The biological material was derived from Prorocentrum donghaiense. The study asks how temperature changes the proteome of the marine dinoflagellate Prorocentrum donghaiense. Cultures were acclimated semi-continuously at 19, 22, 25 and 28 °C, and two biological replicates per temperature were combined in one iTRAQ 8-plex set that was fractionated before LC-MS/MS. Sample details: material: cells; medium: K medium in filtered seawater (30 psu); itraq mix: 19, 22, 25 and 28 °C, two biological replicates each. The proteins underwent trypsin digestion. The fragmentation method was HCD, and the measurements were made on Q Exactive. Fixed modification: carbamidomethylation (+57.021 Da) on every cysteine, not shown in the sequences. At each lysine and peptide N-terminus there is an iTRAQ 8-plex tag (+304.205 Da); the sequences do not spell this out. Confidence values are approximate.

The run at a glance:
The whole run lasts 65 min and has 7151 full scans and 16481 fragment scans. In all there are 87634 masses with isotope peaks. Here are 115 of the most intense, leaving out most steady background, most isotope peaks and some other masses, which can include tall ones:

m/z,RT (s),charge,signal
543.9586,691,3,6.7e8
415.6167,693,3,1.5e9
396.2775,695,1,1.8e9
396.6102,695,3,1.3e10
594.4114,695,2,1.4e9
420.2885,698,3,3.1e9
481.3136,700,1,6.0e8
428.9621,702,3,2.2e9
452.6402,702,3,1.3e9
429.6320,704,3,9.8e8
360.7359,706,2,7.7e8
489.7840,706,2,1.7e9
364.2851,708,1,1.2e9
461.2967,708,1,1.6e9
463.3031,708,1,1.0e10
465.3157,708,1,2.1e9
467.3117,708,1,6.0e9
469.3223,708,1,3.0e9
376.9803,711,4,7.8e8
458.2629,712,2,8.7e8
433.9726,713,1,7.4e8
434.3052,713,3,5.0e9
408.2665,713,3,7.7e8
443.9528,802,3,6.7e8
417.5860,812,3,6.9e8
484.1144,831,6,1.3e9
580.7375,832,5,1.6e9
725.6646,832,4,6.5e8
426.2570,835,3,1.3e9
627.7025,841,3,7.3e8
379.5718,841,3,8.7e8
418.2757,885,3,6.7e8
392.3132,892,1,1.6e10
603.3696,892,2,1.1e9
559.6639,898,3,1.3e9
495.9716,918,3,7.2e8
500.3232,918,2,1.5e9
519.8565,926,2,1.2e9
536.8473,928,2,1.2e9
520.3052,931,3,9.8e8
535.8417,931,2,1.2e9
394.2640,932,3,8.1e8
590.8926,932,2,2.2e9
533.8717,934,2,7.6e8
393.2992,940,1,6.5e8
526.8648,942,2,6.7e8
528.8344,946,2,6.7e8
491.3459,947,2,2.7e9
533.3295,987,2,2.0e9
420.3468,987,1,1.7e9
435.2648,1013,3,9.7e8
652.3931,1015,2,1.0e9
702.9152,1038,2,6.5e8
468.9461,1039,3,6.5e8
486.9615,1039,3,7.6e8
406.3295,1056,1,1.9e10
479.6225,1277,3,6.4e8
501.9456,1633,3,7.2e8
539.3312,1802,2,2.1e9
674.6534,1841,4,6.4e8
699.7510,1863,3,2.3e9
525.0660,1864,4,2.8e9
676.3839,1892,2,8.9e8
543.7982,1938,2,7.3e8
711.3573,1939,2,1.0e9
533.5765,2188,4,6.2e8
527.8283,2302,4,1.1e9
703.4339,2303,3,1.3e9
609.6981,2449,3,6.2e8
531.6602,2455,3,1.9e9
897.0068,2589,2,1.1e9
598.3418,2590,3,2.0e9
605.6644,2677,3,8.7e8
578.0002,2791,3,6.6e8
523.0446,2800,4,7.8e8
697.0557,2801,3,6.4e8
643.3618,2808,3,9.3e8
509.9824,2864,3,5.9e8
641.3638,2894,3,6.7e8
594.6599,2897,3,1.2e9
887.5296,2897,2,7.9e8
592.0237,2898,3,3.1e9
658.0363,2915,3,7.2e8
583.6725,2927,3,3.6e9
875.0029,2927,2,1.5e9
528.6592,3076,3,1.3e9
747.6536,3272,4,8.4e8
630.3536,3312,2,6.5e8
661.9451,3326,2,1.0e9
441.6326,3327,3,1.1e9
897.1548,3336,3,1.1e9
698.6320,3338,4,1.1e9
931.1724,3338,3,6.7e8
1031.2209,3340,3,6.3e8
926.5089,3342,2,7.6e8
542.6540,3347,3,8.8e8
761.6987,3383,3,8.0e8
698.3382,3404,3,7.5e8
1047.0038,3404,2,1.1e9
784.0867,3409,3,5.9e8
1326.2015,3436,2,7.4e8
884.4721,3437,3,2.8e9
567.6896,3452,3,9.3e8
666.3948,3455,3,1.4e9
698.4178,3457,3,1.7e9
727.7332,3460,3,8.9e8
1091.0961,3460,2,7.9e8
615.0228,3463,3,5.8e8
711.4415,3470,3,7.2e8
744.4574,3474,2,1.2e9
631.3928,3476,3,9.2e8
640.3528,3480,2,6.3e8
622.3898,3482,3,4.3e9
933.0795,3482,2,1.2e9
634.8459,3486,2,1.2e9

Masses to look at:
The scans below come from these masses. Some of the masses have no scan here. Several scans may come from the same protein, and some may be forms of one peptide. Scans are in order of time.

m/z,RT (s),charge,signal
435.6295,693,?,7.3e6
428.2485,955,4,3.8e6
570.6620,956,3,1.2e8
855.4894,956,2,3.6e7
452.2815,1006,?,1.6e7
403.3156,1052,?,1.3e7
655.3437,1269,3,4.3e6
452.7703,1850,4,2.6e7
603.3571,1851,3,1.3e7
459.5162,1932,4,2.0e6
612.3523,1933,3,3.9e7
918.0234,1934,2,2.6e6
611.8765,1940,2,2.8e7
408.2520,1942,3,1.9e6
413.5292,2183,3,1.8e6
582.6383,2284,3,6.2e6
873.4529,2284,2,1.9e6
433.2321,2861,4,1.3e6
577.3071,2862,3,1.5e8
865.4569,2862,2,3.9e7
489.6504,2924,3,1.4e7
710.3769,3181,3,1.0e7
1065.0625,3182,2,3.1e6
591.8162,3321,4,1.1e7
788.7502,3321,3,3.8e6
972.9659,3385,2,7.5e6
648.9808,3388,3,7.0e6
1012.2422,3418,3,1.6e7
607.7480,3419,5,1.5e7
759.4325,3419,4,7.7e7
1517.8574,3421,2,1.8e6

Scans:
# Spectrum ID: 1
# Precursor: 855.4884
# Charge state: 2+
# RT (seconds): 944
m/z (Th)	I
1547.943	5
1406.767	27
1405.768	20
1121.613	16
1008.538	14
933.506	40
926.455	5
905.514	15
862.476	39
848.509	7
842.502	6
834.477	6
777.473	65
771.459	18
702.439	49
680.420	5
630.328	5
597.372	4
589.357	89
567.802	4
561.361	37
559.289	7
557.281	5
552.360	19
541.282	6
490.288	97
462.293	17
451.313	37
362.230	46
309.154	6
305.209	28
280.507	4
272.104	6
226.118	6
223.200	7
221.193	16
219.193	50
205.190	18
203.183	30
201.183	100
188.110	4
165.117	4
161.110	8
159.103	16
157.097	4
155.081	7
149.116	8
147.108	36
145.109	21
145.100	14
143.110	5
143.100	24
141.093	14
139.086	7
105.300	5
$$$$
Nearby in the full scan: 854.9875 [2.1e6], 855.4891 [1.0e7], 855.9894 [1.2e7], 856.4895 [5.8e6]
What each peak is:
- 451.313: y1+
- 552.360: y2+
- 680.420: y4+
- 777.473: y5+
- 848.509: y6+
- 1008.538: y7+
- 1121.613: y8+
- 362.230: b1+
- 490.288: b2+
- 589.357: b3+
- 702.439: b4+
- 862.476: b5+
- 933.506: b6+
- 462.293: a2+
- 561.361: a3+
- 834.477: a5+
- 905.514: a6+
- 155.081: int. PG
- 226.118: int. APG
- 305.209: tag ion
Peptide: GQVICAPGATK
Confidence: 0.90
Alternative assignments: none
From: Elongation factor Tu (PCOR1329_LOCUS41499, A0ABN9TR53, Prorocentrum cordatum)

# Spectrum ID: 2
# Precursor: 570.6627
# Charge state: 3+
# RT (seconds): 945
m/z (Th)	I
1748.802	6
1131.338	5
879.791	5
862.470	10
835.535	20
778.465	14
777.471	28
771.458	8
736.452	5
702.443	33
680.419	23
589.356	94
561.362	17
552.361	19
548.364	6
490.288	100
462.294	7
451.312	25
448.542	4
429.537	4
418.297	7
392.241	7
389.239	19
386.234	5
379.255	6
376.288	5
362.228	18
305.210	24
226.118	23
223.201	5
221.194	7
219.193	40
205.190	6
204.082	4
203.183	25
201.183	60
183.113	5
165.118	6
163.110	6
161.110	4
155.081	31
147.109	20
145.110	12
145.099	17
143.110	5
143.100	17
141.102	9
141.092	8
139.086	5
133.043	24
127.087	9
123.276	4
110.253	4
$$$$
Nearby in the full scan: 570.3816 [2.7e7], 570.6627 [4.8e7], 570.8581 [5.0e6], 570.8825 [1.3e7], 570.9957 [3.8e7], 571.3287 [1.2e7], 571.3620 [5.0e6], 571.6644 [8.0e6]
Same neutral mass as scan 1, at another charge and at about the same time. Shared peaks include that scan's b2+, b3+, b4+, b5+, y1+, y2+, y4+ and y5+.
What each peak is:
- 451.312: y1+
- 552.361: y2+
- 680.419: y4+
- 777.471: y5+
- 389.239: y5++
- 362.228: b1+
- 490.288: b2+
- 589.356: b3+
- 702.443: b4+
- 862.470: b5+
- 462.294: a2+
- 561.362: a3+
- 127.087: int. PG-CO
- 155.081: int. PG
- 226.118: int. APG
- 133.043: imm(C(cam))
- 305.210: tag ion
Peptide: GQVICAPGATK
Confidence: 0.99
Alternative assignments: none
From: Elongation factor Tu (PCOR1329_LOCUS41499, A0ABN9TR53, Prorocentrum cordatum)

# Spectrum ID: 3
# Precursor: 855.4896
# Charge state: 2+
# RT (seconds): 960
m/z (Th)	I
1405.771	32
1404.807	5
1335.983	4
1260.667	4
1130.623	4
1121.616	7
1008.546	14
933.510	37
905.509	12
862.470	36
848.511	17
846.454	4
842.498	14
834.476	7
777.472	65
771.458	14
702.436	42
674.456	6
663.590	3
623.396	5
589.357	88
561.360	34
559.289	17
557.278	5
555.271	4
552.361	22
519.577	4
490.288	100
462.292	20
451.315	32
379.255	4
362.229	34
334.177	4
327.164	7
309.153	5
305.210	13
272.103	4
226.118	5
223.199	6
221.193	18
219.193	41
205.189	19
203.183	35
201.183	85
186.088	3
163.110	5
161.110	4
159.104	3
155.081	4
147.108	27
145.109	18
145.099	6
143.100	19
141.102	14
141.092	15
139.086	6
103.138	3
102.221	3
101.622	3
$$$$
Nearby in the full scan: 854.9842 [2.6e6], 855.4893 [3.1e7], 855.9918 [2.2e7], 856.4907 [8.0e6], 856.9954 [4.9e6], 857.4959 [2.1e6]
The same neutral mass as scan 2, at another charge and at about the same time. Shared peaks include that scan's b1+, b2+, b3+, b4+, b5+, y1+, y2+ and y5+.
What each peak is:
- 451.315: y1+
- 552.361: y2+
- 623.396: y3+
- 777.472: y5+
- 848.511: y6+
- 1008.546: y7+
- 1121.616: y8+
- 362.229: b1+
- 490.288: b2+
- 589.357: b3+
- 702.436: b4+
- 862.470: b5+
- 933.510: b6+
- 462.292: a2+
- 561.360: a3+
- 834.476: a5+
- 905.509: a6+
- 155.081: int. PG
- 226.118: int. APG
- 327.164: int. PGAT
- 305.210: tag ion
Peptide: GQVICAPGATK
Confidence: 0.99
Alternative assignments: none
From: Elongation factor Tu (PCOR1329_LOCUS41499, A0ABN9TR53, Prorocentrum cordatum)

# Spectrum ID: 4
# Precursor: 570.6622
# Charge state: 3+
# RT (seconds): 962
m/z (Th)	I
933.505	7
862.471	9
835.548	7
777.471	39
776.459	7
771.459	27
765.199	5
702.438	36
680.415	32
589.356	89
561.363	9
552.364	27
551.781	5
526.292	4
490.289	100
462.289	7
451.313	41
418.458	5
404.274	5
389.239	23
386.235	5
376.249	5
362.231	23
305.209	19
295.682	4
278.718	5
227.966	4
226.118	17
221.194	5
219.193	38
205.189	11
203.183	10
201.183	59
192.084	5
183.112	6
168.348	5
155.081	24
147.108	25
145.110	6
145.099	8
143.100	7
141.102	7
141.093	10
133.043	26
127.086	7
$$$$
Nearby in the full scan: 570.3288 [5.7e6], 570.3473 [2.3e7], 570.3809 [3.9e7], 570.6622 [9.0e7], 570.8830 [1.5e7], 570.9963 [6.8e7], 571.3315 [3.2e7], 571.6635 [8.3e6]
Same neutral mass as scan 3, at another charge and at about the same time. Shared peaks include that scan's b2+, b3+, b4+, b5+, b6+, y1+, y2+ and y5+.
What each peak is:
- 451.313: y1+
- 552.364: y2+
- 680.415: y4+
- 777.471: y5+
- 389.239: y5++
- 362.231: b1+
- 490.289: b2+
- 589.356: b3+
- 702.438: b4+
- 862.471: b5+
- 933.505: b6+
- 462.289: a2+
- 561.363: a3+
- 127.086: int. PG-CO
- 155.081: int. PG
- 226.118: int. APG
- 133.043: imm(C(cam))
- 305.209: tag ion
Peptide: GQVICAPGATK
Confidence: 0.99
Alternative assignments: none
From: Elongation factor Tu (PCOR1329_LOCUS41499, A0ABN9TR53, Prorocentrum cordatum)

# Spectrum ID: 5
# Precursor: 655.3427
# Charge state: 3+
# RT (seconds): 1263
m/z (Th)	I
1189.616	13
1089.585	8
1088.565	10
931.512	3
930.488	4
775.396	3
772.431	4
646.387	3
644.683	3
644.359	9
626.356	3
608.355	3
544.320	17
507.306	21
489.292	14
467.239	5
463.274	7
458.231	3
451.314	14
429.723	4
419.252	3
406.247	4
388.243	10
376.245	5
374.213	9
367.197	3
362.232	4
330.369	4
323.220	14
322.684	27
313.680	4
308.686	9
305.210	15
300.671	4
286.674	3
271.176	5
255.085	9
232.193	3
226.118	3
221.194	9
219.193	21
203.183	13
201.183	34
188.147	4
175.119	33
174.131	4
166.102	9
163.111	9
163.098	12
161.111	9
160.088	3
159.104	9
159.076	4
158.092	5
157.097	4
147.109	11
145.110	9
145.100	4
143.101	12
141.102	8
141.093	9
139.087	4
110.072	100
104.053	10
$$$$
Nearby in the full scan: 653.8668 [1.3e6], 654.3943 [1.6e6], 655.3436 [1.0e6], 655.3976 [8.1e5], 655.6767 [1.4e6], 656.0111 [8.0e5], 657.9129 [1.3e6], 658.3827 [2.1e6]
What each peak is:
- 175.119: y1+
- 374.213: y4+
- 544.320: y6+
- 772.431: y8+
- 930.488: y10+
- 1088.565: y12+
- 1189.616: y13+
- 507.306: b2+
- 644.359: b3+
- 322.684: b3++
- 775.396: b4+
- 467.239: b6++
- 158.092: y1-NH3+
- 489.292: b2-H2O+
- 626.356: b3-H2O+
- 313.680: b3-H2O++
- 429.723: b5-H2O++
- 458.231: b6-H2O++
- 159.076: int. TG
- 104.053: imm(M)
- 110.072: imm(H)
- 305.210: tag ion
Peptide: TTHMTGTGTDLGLAAGR
Confidence: 0.99
Alternative assignments: none
From: DUF1275 domain-containing protein (PCOR1329_LOCUS23143, A0ABN9RUC7, Prorocentrum cordatum)

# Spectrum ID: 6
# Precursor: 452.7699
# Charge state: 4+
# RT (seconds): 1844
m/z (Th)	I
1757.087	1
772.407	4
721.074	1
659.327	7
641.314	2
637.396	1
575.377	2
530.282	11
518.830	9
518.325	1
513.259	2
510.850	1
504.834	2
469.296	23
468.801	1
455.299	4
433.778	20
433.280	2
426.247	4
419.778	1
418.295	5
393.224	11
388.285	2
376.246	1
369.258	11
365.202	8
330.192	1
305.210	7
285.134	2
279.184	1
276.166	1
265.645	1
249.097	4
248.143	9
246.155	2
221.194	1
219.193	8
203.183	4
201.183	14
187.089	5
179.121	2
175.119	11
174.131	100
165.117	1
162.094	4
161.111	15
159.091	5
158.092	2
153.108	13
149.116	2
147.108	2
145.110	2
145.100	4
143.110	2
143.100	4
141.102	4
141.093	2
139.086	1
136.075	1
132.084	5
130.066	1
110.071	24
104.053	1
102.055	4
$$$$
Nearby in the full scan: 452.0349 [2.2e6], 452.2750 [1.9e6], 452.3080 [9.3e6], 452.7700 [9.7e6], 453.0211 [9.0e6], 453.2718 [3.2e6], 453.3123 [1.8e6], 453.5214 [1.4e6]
What each peak is:
- 175.119: y1+
- 246.155: y2+
- 393.224: y3+
- 530.282: y4+
- 265.645: y4++
- 659.327: y5+
- 772.407: y6+
- 369.258: b1++
- 433.778: b2++
- 469.296: b3++
- 518.830: b4++
- 575.377: b5++
- 158.092: y1-NH3+
- 513.259: y4-NH3+
- 641.314: y5-H2O+
- 102.055: imm(E)
- 110.071: imm(H)
- 305.210: tag ion
Peptide: KEAVIEHFAR
Confidence: 0.99
Alternative assignments: none
From: Phosphonoacetaldehyde hydrolase (PCOR1329_LOCUS9757, A0ABN9Q8K8, Prorocentrum cordatum)

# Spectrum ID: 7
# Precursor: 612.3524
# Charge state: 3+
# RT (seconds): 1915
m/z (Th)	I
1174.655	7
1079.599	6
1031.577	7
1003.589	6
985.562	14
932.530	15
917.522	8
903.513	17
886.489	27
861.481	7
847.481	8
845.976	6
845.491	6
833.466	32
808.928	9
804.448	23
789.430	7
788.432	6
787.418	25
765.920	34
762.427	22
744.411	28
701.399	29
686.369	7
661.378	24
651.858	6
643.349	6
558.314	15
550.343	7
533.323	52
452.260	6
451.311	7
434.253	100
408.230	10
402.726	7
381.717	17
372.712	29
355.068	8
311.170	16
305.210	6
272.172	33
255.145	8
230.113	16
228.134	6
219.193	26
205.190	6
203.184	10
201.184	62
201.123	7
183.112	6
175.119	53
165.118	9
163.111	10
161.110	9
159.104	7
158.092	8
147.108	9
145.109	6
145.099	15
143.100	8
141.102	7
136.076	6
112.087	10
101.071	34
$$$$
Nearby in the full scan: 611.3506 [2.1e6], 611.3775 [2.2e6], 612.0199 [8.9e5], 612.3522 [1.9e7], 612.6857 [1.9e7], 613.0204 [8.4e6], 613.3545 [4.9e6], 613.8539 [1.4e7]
What each peak is:
- 175.119: y1+
- 272.172: y2+
- 804.448: y6+
- 402.726: y6++
- 903.513: y7+
- 452.260: y7++
- 1174.655: y10+
- 651.858: y11++
- 701.399: y12++
- 434.253: b1+
- 533.323: b2+
- 661.378: b3+
- 762.427: b4+
- 833.466: b5+
- 932.530: b6+
- 158.092: y1-NH3+
- 255.145: y2-NH3+
- 558.314: y4-NH3+
- 686.369: y5-NH3+
- 787.418: y6-NH3+
- 886.489: y7-NH3+
- 985.562: y8-NH3+
- 643.349: y11-NH3++
- 744.411: b4-H2O+
- 183.112: int. VT-H2O
- 201.123: int. VT
- 228.134: int. VQ
- 230.113: int. QT
- 101.071: imm(Q)
- 112.087: imm(R-NH3)
- 305.210: tag ion
Peptide: EVQTAVVTQFRPR
Confidence: 0.99
Alternative assignments: none
From: Uncharacterized protein (PCOR1329_LOCUS32315, A0ABN9ST08, Prorocentrum cordatum)

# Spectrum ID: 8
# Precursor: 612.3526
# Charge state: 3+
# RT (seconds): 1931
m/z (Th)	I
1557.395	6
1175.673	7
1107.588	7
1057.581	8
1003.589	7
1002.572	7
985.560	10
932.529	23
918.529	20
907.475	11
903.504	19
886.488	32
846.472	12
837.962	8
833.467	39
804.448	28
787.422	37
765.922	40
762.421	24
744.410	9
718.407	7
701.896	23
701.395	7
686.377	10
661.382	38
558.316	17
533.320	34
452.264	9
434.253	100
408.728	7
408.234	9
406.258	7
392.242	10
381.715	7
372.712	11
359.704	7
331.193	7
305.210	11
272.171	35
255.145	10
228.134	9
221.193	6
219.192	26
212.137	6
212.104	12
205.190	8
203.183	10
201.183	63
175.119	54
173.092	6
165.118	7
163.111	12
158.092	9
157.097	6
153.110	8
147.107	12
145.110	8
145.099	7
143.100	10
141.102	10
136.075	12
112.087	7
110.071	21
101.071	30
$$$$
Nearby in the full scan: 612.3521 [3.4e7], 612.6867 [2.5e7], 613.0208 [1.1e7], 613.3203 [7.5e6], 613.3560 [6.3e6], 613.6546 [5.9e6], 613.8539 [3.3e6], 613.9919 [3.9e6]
Same precursor as scan 7 and at about the same time. Recurring here: scan 7's b5+, b6+, y1+, y2+, y6+, y7+, y7++ and y12++.
What each peak is:
- 175.119: y1+
- 272.171: y2+
- 804.448: y6+
- 903.504: y7+
- 452.264: y7++
- 1002.572: y8+
- 701.395: y12++
- 434.253: b1+
- 533.320: b2+
- 661.382: b3+
- 762.421: b4+
- 833.467: b5+
- 932.529: b6+
- 158.092: y1-NH3+
- 255.145: y2-NH3+
- 558.316: y4-NH3+
- 686.377: y5-NH3+
- 787.422: y6-NH3+
- 886.488: y7-NH3+
- 985.560: y8-NH3+
- 744.410: b4-H2O+
- 406.258: a1+
- 173.092: int. TA
- 228.134: int. VQ
- 101.071: imm(Q)
- 112.087: imm(R-NH3)
- 305.210: tag ion
Peptide: EVQTAVVTQFRPR
Confidence: 0.99
Alternative assignments: none
From: Uncharacterized protein (PCOR1329_LOCUS32315, A0ABN9ST08, Prorocentrum cordatum)

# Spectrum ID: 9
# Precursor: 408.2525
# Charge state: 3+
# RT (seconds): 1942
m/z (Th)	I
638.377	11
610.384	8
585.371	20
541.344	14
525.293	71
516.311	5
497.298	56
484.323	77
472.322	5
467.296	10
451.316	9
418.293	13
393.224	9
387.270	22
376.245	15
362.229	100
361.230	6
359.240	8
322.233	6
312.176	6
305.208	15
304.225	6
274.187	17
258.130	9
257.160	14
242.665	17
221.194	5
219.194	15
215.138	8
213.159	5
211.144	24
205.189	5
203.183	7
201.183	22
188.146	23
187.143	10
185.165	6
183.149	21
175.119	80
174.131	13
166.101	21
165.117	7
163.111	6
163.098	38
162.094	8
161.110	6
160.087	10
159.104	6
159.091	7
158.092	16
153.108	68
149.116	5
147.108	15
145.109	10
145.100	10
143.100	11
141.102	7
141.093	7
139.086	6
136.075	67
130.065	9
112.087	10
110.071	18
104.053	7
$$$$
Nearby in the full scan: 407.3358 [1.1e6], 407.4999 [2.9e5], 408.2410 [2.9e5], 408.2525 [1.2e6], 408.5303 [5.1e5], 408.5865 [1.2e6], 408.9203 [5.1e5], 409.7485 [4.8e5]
What each peak is:
- 175.119: y1+
- 274.187: y2+
- 387.270: y3+
- 484.323: y4+
- 242.665: y4++
- 585.371: y5+
- 362.229: b1+
- 525.293: b2+
- 638.377: b3+
- 158.092: y1-NH3+
- 257.160: y2-NH3+
- 467.296: y4-NH3+
- 497.298: a2+
- 610.384: a3+
- 183.149: int. PL-CO
- 185.165: int. LV-CO
- 187.143: int. IT-CO
- 211.144: int. PL
- 213.159: int. LV
- 215.138: int. IT
- 112.087: imm(R-NH3)
- 136.075: imm(Y)
Peptide: GYITPLVR
Confidence: 0.99
Alternative assignments: none
From: Uncharacterized protein (PCOR1329_LOCUS76208, A0ABN9XJ86, Prorocentrum cordatum)

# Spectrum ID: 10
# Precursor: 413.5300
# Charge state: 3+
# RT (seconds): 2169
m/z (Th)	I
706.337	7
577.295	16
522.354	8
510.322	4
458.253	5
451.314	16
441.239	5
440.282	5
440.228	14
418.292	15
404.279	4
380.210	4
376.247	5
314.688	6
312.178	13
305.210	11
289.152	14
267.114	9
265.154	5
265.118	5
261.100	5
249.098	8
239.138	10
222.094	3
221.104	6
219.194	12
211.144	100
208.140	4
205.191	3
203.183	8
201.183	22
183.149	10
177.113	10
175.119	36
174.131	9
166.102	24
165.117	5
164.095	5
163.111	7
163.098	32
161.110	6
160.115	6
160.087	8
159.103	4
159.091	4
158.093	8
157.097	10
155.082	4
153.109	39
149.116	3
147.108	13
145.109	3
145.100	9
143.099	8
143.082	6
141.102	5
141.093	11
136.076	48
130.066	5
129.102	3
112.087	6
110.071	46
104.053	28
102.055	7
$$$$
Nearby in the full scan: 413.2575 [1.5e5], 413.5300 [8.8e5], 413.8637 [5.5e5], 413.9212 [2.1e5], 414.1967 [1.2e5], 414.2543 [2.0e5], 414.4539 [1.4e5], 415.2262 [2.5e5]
What each peak is: none made
Peptide: unassigned

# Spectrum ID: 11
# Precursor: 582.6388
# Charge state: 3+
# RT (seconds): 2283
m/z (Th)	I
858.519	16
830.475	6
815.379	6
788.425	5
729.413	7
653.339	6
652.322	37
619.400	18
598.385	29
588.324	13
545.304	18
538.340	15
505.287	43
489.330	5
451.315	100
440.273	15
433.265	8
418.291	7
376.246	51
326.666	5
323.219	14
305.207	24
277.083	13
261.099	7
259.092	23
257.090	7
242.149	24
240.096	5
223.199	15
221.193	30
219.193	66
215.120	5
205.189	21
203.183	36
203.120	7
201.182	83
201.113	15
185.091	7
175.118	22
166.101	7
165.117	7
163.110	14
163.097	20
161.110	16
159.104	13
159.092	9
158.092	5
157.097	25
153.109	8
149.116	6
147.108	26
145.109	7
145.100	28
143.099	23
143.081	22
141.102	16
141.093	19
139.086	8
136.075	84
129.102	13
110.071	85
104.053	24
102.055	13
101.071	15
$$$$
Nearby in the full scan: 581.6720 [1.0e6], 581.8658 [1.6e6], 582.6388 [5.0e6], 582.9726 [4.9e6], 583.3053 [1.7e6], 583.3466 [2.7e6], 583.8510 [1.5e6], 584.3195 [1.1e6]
What each peak is:
- 451.315: y1+
- 598.385: y2+
- 729.413: y3+
- 830.475: y4+
- 376.246: b1+
- 505.287: b2+
- 652.322: b3+
- 815.379: b4+
- 588.324: b3-CH4SO+
- 102.055: imm(E)
- 104.053: imm(M)
- 136.075: imm(Y)
Peptide: AEM[+15.9949]YTTMFK
Confidence: 0.99
Alternative assignments: none
From: Uncharacterized protein (PCOR1329_LOCUS47533, A0ABN9UD79, Prorocentrum cordatum)

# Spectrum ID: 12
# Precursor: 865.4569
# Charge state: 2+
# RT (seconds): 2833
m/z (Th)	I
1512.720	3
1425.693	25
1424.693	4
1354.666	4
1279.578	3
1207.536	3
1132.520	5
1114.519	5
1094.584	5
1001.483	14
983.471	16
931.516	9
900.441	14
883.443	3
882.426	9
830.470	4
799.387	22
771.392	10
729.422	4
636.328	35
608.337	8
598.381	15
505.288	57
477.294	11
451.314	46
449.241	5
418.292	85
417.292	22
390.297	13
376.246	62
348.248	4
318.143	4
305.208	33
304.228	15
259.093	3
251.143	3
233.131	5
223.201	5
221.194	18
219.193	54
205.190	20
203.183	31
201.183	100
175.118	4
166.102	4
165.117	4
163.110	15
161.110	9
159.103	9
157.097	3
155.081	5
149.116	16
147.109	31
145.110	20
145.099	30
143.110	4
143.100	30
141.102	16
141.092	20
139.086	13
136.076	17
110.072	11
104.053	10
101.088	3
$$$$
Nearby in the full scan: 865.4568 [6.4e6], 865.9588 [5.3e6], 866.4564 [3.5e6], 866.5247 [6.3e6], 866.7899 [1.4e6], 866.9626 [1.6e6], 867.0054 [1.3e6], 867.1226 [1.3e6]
Compared with scan 11, the neutral mass is about 16.00 Da lighter. Shared peaks include scan 11's b1+, b2+, y1+, y2+, y3+ and y4+. Shifted by that mass: that scan's b3+ to 636.328, b4+ to 799.387.
What each peak is:
- 451.314: y1+
- 598.381: y2+
- 729.422: y3+
- 830.470: y4+
- 931.516: y5+
- 1094.584: y6+
- 1354.666: y8+
- 376.246: b1+
- 505.288: b2+
- 636.328: b3+
- 799.387: b4+
- 900.441: b5+
- 1001.483: b6+
- 1132.520: b7+
- 1279.578: b8+
- 882.426: b5-H2O+
- 983.471: b6-H2O+
- 1114.519: b7-H2O+
- 348.248: a1+
- 477.294: a2+
- 608.337: a3+
- 771.392: a4+
- 104.053: imm(M)
- 136.076: imm(Y)
- 305.208: tag ion
Peptide: AEMYTTMFK
Confidence: 0.99
Alternative assignments: none
From: Uncharacterized protein (PCOR1329_LOCUS47533, A0ABN9UD79, Prorocentrum cordatum)

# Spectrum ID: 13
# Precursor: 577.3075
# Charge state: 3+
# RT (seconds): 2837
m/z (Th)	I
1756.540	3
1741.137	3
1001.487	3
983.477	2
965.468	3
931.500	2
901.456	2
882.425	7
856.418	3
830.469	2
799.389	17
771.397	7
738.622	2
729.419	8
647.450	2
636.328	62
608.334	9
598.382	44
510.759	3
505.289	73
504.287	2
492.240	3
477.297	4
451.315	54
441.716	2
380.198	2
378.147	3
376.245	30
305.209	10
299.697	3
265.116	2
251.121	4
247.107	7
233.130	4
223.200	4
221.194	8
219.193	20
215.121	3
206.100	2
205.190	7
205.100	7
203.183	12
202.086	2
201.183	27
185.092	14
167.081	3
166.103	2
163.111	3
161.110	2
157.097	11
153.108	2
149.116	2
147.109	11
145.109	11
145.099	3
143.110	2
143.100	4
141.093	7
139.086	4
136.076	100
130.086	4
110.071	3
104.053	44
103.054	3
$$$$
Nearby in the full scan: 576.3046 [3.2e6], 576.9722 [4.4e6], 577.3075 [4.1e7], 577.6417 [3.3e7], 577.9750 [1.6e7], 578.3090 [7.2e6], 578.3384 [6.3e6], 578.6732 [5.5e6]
Same neutral mass as scan 12, at another charge and at about the same time. Recurring here: that scan's b2+, b3+, b4+, b6+, y1+, y2+, y3+ and y4+.
What each peak is:
- 451.315: y1+
- 598.382: y2+
- 299.697: y2++
- 729.419: y3+
- 830.469: y4+
- 376.245: b1+
- 505.289: b2+
- 636.328: b3+
- 799.389: b4+
- 1001.487: b6+
- 882.425: b5-H2O+
- 983.477: b6-H2O+
- 477.297: a2+
- 608.334: a3+
- 771.397: a4+
- 247.107: int. YT-H2O
- 265.116: int. YT
- 104.053: imm(M)
- 136.076: imm(Y)
- 305.209: tag ion
Peptide: AEMYTTMFK
Confidence: 0.99
Alternative assignments: none
From: Uncharacterized protein (PCOR1329_LOCUS47533, A0ABN9UD79, Prorocentrum cordatum)

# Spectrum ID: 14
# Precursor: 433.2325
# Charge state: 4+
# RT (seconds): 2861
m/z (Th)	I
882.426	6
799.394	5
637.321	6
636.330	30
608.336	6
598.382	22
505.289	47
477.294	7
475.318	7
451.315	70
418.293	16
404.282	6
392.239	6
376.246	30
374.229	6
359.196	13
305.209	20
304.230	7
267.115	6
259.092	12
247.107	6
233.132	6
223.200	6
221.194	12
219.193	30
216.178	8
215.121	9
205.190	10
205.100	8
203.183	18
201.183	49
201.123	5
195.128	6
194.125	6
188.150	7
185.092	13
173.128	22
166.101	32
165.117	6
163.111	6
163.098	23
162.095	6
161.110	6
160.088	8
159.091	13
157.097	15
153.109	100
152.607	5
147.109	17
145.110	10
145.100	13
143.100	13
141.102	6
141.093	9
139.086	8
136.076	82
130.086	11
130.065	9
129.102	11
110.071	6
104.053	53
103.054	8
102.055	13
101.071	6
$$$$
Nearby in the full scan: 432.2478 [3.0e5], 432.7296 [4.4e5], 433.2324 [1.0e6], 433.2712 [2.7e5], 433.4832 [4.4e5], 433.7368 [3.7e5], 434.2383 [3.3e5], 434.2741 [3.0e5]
The same neutral mass as scan 13, at another charge and at about the same time. Shared peaks include that scan's b1+, b2+, b3+, b4+, y1+ and y2+.
What each peak is:
- 451.315: y1+
- 598.382: y2+
- 376.246: b1+
- 505.289: b2+
- 636.330: b3+
- 799.394: b4+
- 882.426: b5-H2O+
- 477.294: a2+
- 608.336: a3+
- 102.055: imm(E)
- 104.053: imm(M)
- 136.076: imm(Y)
- 305.209: tag ion
Peptide: AEMYTTMFK
Confidence: 0.99
Alternative assignments: none
From: Uncharacterized protein (PCOR1329_LOCUS47533, A0ABN9UD79, Prorocentrum cordatum)

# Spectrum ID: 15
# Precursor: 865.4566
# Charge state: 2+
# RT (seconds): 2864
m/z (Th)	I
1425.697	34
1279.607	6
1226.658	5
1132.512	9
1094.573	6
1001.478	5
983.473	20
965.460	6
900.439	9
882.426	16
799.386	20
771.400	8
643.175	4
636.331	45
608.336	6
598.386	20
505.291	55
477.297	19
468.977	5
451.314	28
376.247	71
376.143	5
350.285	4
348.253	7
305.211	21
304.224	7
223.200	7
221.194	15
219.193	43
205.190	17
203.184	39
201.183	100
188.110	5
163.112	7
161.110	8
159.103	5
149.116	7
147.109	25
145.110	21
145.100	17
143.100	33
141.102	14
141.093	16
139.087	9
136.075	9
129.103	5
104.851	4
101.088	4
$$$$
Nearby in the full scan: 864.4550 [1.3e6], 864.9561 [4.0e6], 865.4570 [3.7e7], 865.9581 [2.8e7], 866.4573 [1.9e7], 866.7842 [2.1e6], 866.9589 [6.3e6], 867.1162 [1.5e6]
Same precursor as scan 12. The peaks in common include scan 12's b3+, b4+, b5+, b6+, b7+, y1+, y2+ and y6+.
What each peak is:
- 451.314: y1+
- 598.386: y2+
- 1094.573: y6+
- 376.247: b1+
- 505.291: b2+
- 636.331: b3+
- 799.386: b4+
- 900.439: b5+
- 1001.478: b6+
- 1132.512: b7+
- 1279.607: b8+
- 882.426: b5-H2O+
- 983.473: b6-H2O+
- 348.253: a1+
- 477.297: a2+
- 608.336: a3+
- 771.400: a4+
- 136.075: imm(Y)
- 305.211: tag ion
Peptide: AEMYTTMFK
Confidence: 0.99
Alternative assignments: none
From: Uncharacterized protein (PCOR1329_LOCUS47533, A0ABN9UD79, Prorocentrum cordatum)

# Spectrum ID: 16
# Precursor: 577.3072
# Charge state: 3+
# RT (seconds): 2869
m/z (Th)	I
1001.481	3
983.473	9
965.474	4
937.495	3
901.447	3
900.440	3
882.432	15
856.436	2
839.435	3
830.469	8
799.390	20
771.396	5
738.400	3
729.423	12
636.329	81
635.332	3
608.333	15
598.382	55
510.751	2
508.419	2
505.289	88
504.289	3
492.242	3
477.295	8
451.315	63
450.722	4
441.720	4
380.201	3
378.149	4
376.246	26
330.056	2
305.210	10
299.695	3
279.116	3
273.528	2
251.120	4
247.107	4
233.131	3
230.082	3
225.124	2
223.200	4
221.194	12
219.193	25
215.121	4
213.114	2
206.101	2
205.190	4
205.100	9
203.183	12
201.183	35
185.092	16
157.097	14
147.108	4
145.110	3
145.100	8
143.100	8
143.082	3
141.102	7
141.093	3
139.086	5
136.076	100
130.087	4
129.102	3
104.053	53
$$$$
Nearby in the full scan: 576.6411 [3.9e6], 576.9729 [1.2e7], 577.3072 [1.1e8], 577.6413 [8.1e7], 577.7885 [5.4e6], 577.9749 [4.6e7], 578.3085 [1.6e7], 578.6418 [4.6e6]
Same neutral mass as scan 12, in a different charge state. The peaks in common include scan 12's b3+, b4+, b5+, b6+, y1+, y2+, y3+ and y4+.
What each peak is:
- 451.315: y1+
- 598.382: y2+
- 299.695: y2++
- 729.423: y3+
- 830.469: y4+
- 376.246: b1+
- 505.289: b2+
- 636.329: b3+
- 799.390: b4+
- 900.440: b5+
- 1001.481: b6+
- 882.432: b5-H2O+
- 983.473: b6-H2O+
- 477.295: a2+
- 608.333: a3+
- 771.396: a4+
- 251.120: int. MF-CO
- 279.116: int. MF
- 104.053: imm(M)
- 136.076: imm(Y)
- 305.210: tag ion
- 901.447: b5+ isotope
Peptide: AEMYTTMFK
Confidence: 0.99
Alternative assignments: none
From: Uncharacterized protein (PCOR1329_LOCUS47533, A0ABN9UD79, Prorocentrum cordatum)

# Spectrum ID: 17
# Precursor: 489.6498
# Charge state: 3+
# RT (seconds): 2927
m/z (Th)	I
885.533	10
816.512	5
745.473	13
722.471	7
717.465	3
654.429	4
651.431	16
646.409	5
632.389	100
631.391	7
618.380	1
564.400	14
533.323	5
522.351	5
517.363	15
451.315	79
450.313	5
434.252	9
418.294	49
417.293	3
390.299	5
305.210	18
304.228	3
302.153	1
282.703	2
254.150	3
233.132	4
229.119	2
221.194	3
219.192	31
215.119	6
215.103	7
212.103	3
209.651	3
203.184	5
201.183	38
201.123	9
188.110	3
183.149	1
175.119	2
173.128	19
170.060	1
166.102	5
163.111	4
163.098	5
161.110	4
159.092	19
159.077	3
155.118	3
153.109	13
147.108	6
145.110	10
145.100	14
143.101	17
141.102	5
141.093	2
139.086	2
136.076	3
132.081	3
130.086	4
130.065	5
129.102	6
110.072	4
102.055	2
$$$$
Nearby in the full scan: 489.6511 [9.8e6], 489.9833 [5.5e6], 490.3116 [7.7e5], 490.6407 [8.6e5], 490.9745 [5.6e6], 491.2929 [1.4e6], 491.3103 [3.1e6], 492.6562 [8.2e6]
What each peak is:
- 451.315: y1+
- 564.400: y2+
- 282.703: y2++
- 722.471: y4+
- 418.294: b1+
- 533.323: b2+
- 632.389: b3+
- 745.473: b4+
- 885.533: b6-H2O+
- 390.299: a1+
- 159.077: int. TG
- 215.103: int. DV
- 305.210: tag ion
Peptide: LDVLTGLK
Confidence: 0.80
Alternative assignments: none
From: Adenylosuccinate synthetase (PCOR1329_LOCUS75321, A0ABN9XFA3, Prorocentrum cordatum), if the peptide is right

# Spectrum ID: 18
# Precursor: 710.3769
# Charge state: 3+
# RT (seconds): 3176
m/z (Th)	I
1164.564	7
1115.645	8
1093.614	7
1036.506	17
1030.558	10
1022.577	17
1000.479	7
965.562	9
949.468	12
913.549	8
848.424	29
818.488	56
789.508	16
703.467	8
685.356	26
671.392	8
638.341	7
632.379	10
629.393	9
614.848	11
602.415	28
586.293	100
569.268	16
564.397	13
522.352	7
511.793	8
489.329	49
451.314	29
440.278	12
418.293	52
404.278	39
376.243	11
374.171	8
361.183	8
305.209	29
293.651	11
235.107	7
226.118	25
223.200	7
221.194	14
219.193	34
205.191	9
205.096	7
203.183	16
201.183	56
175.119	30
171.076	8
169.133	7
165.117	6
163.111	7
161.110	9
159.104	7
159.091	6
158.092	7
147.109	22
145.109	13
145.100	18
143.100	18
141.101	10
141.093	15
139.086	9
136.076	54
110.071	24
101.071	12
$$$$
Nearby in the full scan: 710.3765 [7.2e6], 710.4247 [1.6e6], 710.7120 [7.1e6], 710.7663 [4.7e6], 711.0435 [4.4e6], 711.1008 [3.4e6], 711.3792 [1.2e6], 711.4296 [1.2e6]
What each peak is:
- 175.119: y1+
- 361.183: y3+
- 586.293: y5+
- 293.651: y5++
- 685.356: y6+
- 848.424: y7+
- 949.468: y8+
- 1036.506: y9+
- 1164.564: y11+
- 418.293: b1+
- 489.329: b2+
- 602.415: b3+
- 703.467: b4+
- 818.488: b5+
- 965.562: b6+
- 1022.577: b7+
- 1093.614: b8+
- 158.092: y1-NH3+
- 569.268: y5-NH3+
- 205.096: int. FG
- 226.118: int. PQ
- 101.071: imm(Q)
- 136.076: imm(Y)
Peptide: IALTDFGASTYVPQGER
Confidence: 0.99
Alternative assignments: none
From: Protein kinase domain-containing protein (PCOR1329_LOCUS44321, A0ABN9U1F8, Prorocentrum cordatum)

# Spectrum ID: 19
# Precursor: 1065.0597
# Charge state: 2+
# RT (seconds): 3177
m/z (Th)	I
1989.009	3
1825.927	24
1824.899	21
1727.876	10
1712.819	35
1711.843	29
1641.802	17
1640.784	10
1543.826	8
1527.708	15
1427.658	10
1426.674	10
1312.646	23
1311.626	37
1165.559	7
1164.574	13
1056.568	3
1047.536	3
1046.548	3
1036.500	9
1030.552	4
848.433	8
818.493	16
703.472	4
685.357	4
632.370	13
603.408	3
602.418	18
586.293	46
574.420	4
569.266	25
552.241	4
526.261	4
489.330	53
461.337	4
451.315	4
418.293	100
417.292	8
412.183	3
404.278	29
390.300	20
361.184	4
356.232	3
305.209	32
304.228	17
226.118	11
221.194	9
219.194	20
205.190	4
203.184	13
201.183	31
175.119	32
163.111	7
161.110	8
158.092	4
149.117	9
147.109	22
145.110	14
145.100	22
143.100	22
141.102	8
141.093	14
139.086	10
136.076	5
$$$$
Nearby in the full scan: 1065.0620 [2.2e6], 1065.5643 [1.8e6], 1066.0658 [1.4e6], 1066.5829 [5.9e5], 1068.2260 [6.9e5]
The same neutral mass as scan 18, at another charge and at about the same time. The peaks in common include scan 18's b5+, y1+, y3+, y5+, y6+, y7+, y9+ and y11+.
What each peak is:
- 175.119: y1+
- 361.184: y3+
- 586.293: y5+
- 685.357: y6+
- 848.433: y7+
- 1036.500: y9+
- 1164.574: y11+
- 1311.626: y12+
- 1426.674: y13+
- 1527.708: y14+
- 1640.784: y15+
- 1711.843: y16+
- 418.293: b1+
- 489.330: b2+
- 602.418: b3+
- 703.472: b4+
- 818.493: b5+
- 1543.826: b12+
- 158.092: y1-NH3+
- 569.266: y5-NH3+
- 390.300: a1+
- 461.337: a2+
- 574.420: a3+
- 1056.568: precursor-NH3++
- 226.118: int. PQ
- 412.183: int. PQGE
- 136.076: imm(Y)
Peptide: IALTDFGASTYVPQGER
Confidence: 0.99
Alternative assignments: none
From: Protein kinase domain-containing protein (PCOR1329_LOCUS44321, A0ABN9U1F8, Prorocentrum cordatum)

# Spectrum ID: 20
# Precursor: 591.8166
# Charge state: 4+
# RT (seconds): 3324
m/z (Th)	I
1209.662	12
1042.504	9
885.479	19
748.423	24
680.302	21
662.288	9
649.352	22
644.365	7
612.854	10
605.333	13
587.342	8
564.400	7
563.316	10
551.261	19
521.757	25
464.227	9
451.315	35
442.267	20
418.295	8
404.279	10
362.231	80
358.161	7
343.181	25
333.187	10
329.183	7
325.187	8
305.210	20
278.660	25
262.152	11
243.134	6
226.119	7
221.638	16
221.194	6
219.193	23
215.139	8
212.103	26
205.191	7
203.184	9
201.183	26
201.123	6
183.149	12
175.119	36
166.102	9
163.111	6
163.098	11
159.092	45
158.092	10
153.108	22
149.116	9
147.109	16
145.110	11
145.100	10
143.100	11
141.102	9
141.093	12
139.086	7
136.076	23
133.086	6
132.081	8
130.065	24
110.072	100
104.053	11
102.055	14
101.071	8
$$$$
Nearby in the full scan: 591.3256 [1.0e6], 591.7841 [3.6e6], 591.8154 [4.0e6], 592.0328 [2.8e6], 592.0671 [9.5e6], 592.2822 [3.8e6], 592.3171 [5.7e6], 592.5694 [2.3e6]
What each peak is:
- 175.119: y1+
- 649.352: y5+
- 748.423: y6+
- 885.479: y7+
- 1209.662: y10+
- 605.333: y10++
- 442.267: b1+
- 221.638: b1++
- 278.660: b2++
- 343.181: b3++
- 1042.504: b6+
- 521.757: b6++
- 158.092: y1-NH3+
- 325.187: int. IPN
- 358.161: int. LED
- 102.055: imm(E)
- 104.053: imm(M)
- 110.072: imm(H)
- 305.210: tag ion
Peptide: HNELEDIPNLHVMMVLR
Confidence: 0.99
Alternative assignments: none
From: Plectin/eS10 N-terminal domain-containing protein (PCOR1329_LOCUS82892, A0ABN9YB62, Prorocentrum cordatum)

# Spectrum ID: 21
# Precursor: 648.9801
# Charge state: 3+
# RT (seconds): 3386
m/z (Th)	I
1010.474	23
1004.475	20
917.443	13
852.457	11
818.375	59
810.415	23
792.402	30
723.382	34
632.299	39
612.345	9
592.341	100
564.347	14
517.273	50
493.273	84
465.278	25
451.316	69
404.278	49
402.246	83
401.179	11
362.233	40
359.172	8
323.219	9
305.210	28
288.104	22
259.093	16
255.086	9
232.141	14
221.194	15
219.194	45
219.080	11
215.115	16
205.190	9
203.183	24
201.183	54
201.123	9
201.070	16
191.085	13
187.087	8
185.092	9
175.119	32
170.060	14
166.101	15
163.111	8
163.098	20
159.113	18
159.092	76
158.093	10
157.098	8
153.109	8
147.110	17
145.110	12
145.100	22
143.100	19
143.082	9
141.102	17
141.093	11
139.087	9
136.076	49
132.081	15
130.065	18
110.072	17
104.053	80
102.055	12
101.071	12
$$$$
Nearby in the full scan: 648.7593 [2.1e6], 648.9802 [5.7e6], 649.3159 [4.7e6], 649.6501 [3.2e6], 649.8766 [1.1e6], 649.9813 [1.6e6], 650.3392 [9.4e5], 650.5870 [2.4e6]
What each peak is:
- 175.119: y1+
- 232.141: y2+
- 402.246: y4+
- 517.273: y5+
- 632.299: y6+
- 818.375: y7+
- 917.443: y8+
- 1004.475: y9+
- 362.233: b1+
- 493.273: b2+
- 592.341: b3+
- 723.382: b4+
- 810.415: b5+
- 158.093: y1-NH3+
- 215.115: y2-NH3+
- 401.179: y7-NH3++
- 792.402: b5-H2O+
- 1010.474: b7-H2O+
- 465.278: a2+
- 564.347: a3+
- 191.085: int. MS-CO
- 201.070: int. MS-H2O
- 219.080: int. MS
- 104.053: imm(M)
- 159.092: imm(W)
- 305.210: tag ion
Peptide: GMVMSMSVWDDGLGR
Confidence: 0.99
Alternative assignments: none
From: cellulase (PCOR1329_LOCUS72828, A0ABN9X6T5, Prorocentrum cordatum)

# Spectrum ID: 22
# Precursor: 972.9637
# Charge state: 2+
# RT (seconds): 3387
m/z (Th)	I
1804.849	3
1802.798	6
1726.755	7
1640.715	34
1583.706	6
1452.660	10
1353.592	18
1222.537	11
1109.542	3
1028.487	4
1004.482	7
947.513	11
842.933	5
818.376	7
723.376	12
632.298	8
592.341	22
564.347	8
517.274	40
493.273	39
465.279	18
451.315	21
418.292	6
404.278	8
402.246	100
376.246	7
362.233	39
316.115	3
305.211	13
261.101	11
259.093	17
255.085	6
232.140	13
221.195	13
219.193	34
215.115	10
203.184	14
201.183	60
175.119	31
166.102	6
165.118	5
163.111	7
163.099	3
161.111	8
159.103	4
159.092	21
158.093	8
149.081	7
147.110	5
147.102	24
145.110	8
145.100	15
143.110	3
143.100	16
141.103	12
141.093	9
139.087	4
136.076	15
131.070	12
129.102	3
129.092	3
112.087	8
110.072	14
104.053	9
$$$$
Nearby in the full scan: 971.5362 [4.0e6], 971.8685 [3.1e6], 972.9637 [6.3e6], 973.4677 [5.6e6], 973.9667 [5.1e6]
Same neutral mass as scan 21, in a different charge state and at about the same time. Shared peaks include scan 21's b4+, y1+, y2+, y4+, y5+, y6+, y7+ and y9+.
What each peak is:
- 175.119: y1+
- 232.140: y2+
- 402.246: y4+
- 517.274: y5+
- 632.298: y6+
- 818.376: y7+
- 1004.482: y9+
- 1222.537: y11+
- 1353.592: y12+
- 1452.660: y13+
- 1583.706: y14+
- 362.233: b1+
- 493.273: b2+
- 592.341: b3+
- 723.376: b4+
- 1028.487: b7+
- 158.093: y1-NH3+
- 215.115: y2-NH3+
- 1109.542: b8-H2O+
- 465.279: a2+
- 564.347: a3+
- 104.053: imm(M)
- 112.087: imm(R-NH3)
- 159.092: imm(W)
- 305.211: tag ion
Peptide: GMVMSMSVWDDGLGR
Confidence: 0.99
Alternative assignments: none
From: cellulase (PCOR1329_LOCUS72828, A0ABN9X6T5, Prorocentrum cordatum)

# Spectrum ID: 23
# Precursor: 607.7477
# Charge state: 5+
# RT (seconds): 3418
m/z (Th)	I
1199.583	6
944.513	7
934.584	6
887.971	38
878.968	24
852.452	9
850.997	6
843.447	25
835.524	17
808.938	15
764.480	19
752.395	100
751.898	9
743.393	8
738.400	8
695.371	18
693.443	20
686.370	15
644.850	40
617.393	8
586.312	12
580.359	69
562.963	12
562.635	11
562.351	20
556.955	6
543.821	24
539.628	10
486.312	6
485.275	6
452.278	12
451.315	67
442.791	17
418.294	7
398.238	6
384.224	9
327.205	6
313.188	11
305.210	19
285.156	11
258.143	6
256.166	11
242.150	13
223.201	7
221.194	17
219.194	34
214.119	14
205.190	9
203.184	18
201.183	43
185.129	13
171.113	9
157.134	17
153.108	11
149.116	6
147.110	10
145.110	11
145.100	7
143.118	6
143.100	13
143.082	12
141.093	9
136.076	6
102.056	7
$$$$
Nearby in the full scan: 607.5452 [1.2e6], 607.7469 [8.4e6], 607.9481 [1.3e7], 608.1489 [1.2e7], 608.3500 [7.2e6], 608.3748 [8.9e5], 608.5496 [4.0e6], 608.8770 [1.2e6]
What each peak is:
- 451.315: y1+
- 580.359: y2+
- 693.443: y3+
- 764.480: y4+
- 835.524: y5+
- 934.584: y6+
- 452.278: b1+
- 442.791: b2++
- 486.312: b3++
- 543.821: b4++
- 644.850: b6++
- 695.371: b7++
- 752.395: b8++
- 808.938: b9++
- 852.452: b10++
- 887.971: b11++
- 944.513: b12++
- 562.351: y2-H2O+
- 686.370: b7-H2O++
- 743.393: b8-H2O++
- 843.447: b10-H2O++
- 878.968: b11-H2O++
- 143.082: int. AA
- 143.118: int. AV-CO
- 157.134: int. AI-CO
- 171.113: int. AV
- 185.129: int. AI
- 214.119: int. AAA
- 242.150: int. AAV
- 256.166: int. AIA
- 313.188: int. AAAV
- 102.056: imm(E)
- 305.210: tag ion
Peptide: FKSDSDTNISAIAAAVAAIEK
Confidence: 0.99
Alternative assignments: none
From: Uncharacterized protein (PCOR1329_LOCUS36283, A0ABN9T7B2, Prorocentrum cordatum)

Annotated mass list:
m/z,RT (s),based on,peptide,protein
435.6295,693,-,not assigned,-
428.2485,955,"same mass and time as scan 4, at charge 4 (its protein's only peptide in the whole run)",GQVICAPGATK,Elongation factor Tu (A0ABN9TR53) (rests on one peptide)
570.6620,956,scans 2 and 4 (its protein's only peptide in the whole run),GQVICAPGATK,Elongation factor Tu (A0ABN9TR53) (rests on one peptide)
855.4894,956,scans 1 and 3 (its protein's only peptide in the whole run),GQVICAPGATK,Elongation factor Tu (A0ABN9TR53) (rests on one peptide)
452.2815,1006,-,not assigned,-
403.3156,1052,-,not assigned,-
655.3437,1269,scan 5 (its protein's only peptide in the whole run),TTHMTGTGTDLGLAAGR,DUF1275 domain-containing protein (A0ABN9RUC7) (rests on one peptide)
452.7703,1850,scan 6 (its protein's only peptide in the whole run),KEAVIEHFAR,Phosphonoacetaldehyde hydrolase (A0ABN9Q8K8) (rests on one peptide)
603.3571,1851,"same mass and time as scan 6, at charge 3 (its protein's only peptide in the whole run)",KEAVIEHFAR,Phosphonoacetaldehyde hydrolase (A0ABN9Q8K8) (rests on one peptide)
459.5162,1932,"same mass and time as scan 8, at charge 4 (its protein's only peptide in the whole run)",EVQTAVVTQFRPR,Uncharacterized protein (A0ABN9ST08) (rests on one peptide)
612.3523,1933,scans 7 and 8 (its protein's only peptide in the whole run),EVQTAVVTQFRPR,Uncharacterized protein (A0ABN9ST08) (rests on one peptide)
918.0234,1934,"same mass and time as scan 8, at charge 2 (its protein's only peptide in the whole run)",EVQTAVVTQFRPR,Uncharacterized protein (A0ABN9ST08) (rests on one peptide)
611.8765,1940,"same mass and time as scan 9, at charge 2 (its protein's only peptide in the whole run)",GYITPLVR,Uncharacterized protein (A0ABN9XJ86) (rests on one peptide)
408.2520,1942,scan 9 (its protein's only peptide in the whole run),GYITPLVR,Uncharacterized protein (A0ABN9XJ86) (rests on one peptide)
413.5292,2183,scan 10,not assigned,-
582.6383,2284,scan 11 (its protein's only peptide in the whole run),AEM[+15.9949]YTTMFK,Uncharacterized protein (A0ABN9UD79) (rests on one peptide)
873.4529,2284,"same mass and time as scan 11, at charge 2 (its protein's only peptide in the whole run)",AEM[+15.9949]YTTMFK,Uncharacterized protein (A0ABN9UD79) (rests on one peptide)
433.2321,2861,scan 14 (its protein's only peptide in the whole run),AEMYTTMFK,Uncharacterized protein (A0ABN9UD79) (rests on one peptide)
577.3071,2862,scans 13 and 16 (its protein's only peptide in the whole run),AEMYTTMFK,Uncharacterized protein (A0ABN9UD79) (rests on one peptide)
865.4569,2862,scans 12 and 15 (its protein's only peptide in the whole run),AEMYTTMFK,Uncharacterized protein (A0ABN9UD79) (rests on one peptide)
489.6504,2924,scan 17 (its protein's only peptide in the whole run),LDVLTGLK (uncertain),"Adenylosuccinate synthetase (A0ABN9XFA3), if the peptide is right (rests on one peptide)"
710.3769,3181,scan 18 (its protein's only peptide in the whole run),IALTDFGASTYVPQGER,Protein kinase domain-containing protein (A0ABN9U1F8) (rests on one peptide)
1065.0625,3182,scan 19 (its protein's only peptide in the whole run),IALTDFGASTYVPQGER,Protein kinase domain-containing protein (A0ABN9U1F8) (rests on one peptide)
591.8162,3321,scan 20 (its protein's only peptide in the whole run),HNELEDIPNLHVMMVLR,Plectin/eS10 N-terminal domain-containing protein (A0ABN9YB62) (rests on one peptide)
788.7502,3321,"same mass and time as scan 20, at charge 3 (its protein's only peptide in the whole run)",HNELEDIPNLHVMMVLR,Plectin/eS10 N-terminal domain-containing protein (A0ABN9YB62) (rests on one peptide)
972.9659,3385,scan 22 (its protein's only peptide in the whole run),GMVMSMSVWDDGLGR,cellulase (A0ABN9X6T5) (rests on one peptide)
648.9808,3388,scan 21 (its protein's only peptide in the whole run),GMVMSMSVWDDGLGR,cellulase (A0ABN9X6T5) (rests on one peptide)
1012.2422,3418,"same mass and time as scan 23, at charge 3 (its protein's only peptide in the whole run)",FKSDSDTNISAIAAAVAAIEK,Uncharacterized protein (A0ABN9T7B2) (rests on one peptide)
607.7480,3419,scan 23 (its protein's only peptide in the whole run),FKSDSDTNISAIAAAVAAIEK,Uncharacterized protein (A0ABN9T7B2) (rests on one peptide)
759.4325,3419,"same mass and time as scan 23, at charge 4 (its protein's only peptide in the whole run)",FKSDSDTNISAIAAAVAAIEK,Uncharacterized protein (A0ABN9T7B2) (rests on one peptide)
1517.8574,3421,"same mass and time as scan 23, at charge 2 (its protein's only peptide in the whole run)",FKSDSDTNISAIAAAVAAIEK,Uncharacterized protein (A0ABN9T7B2) (rests on one peptide)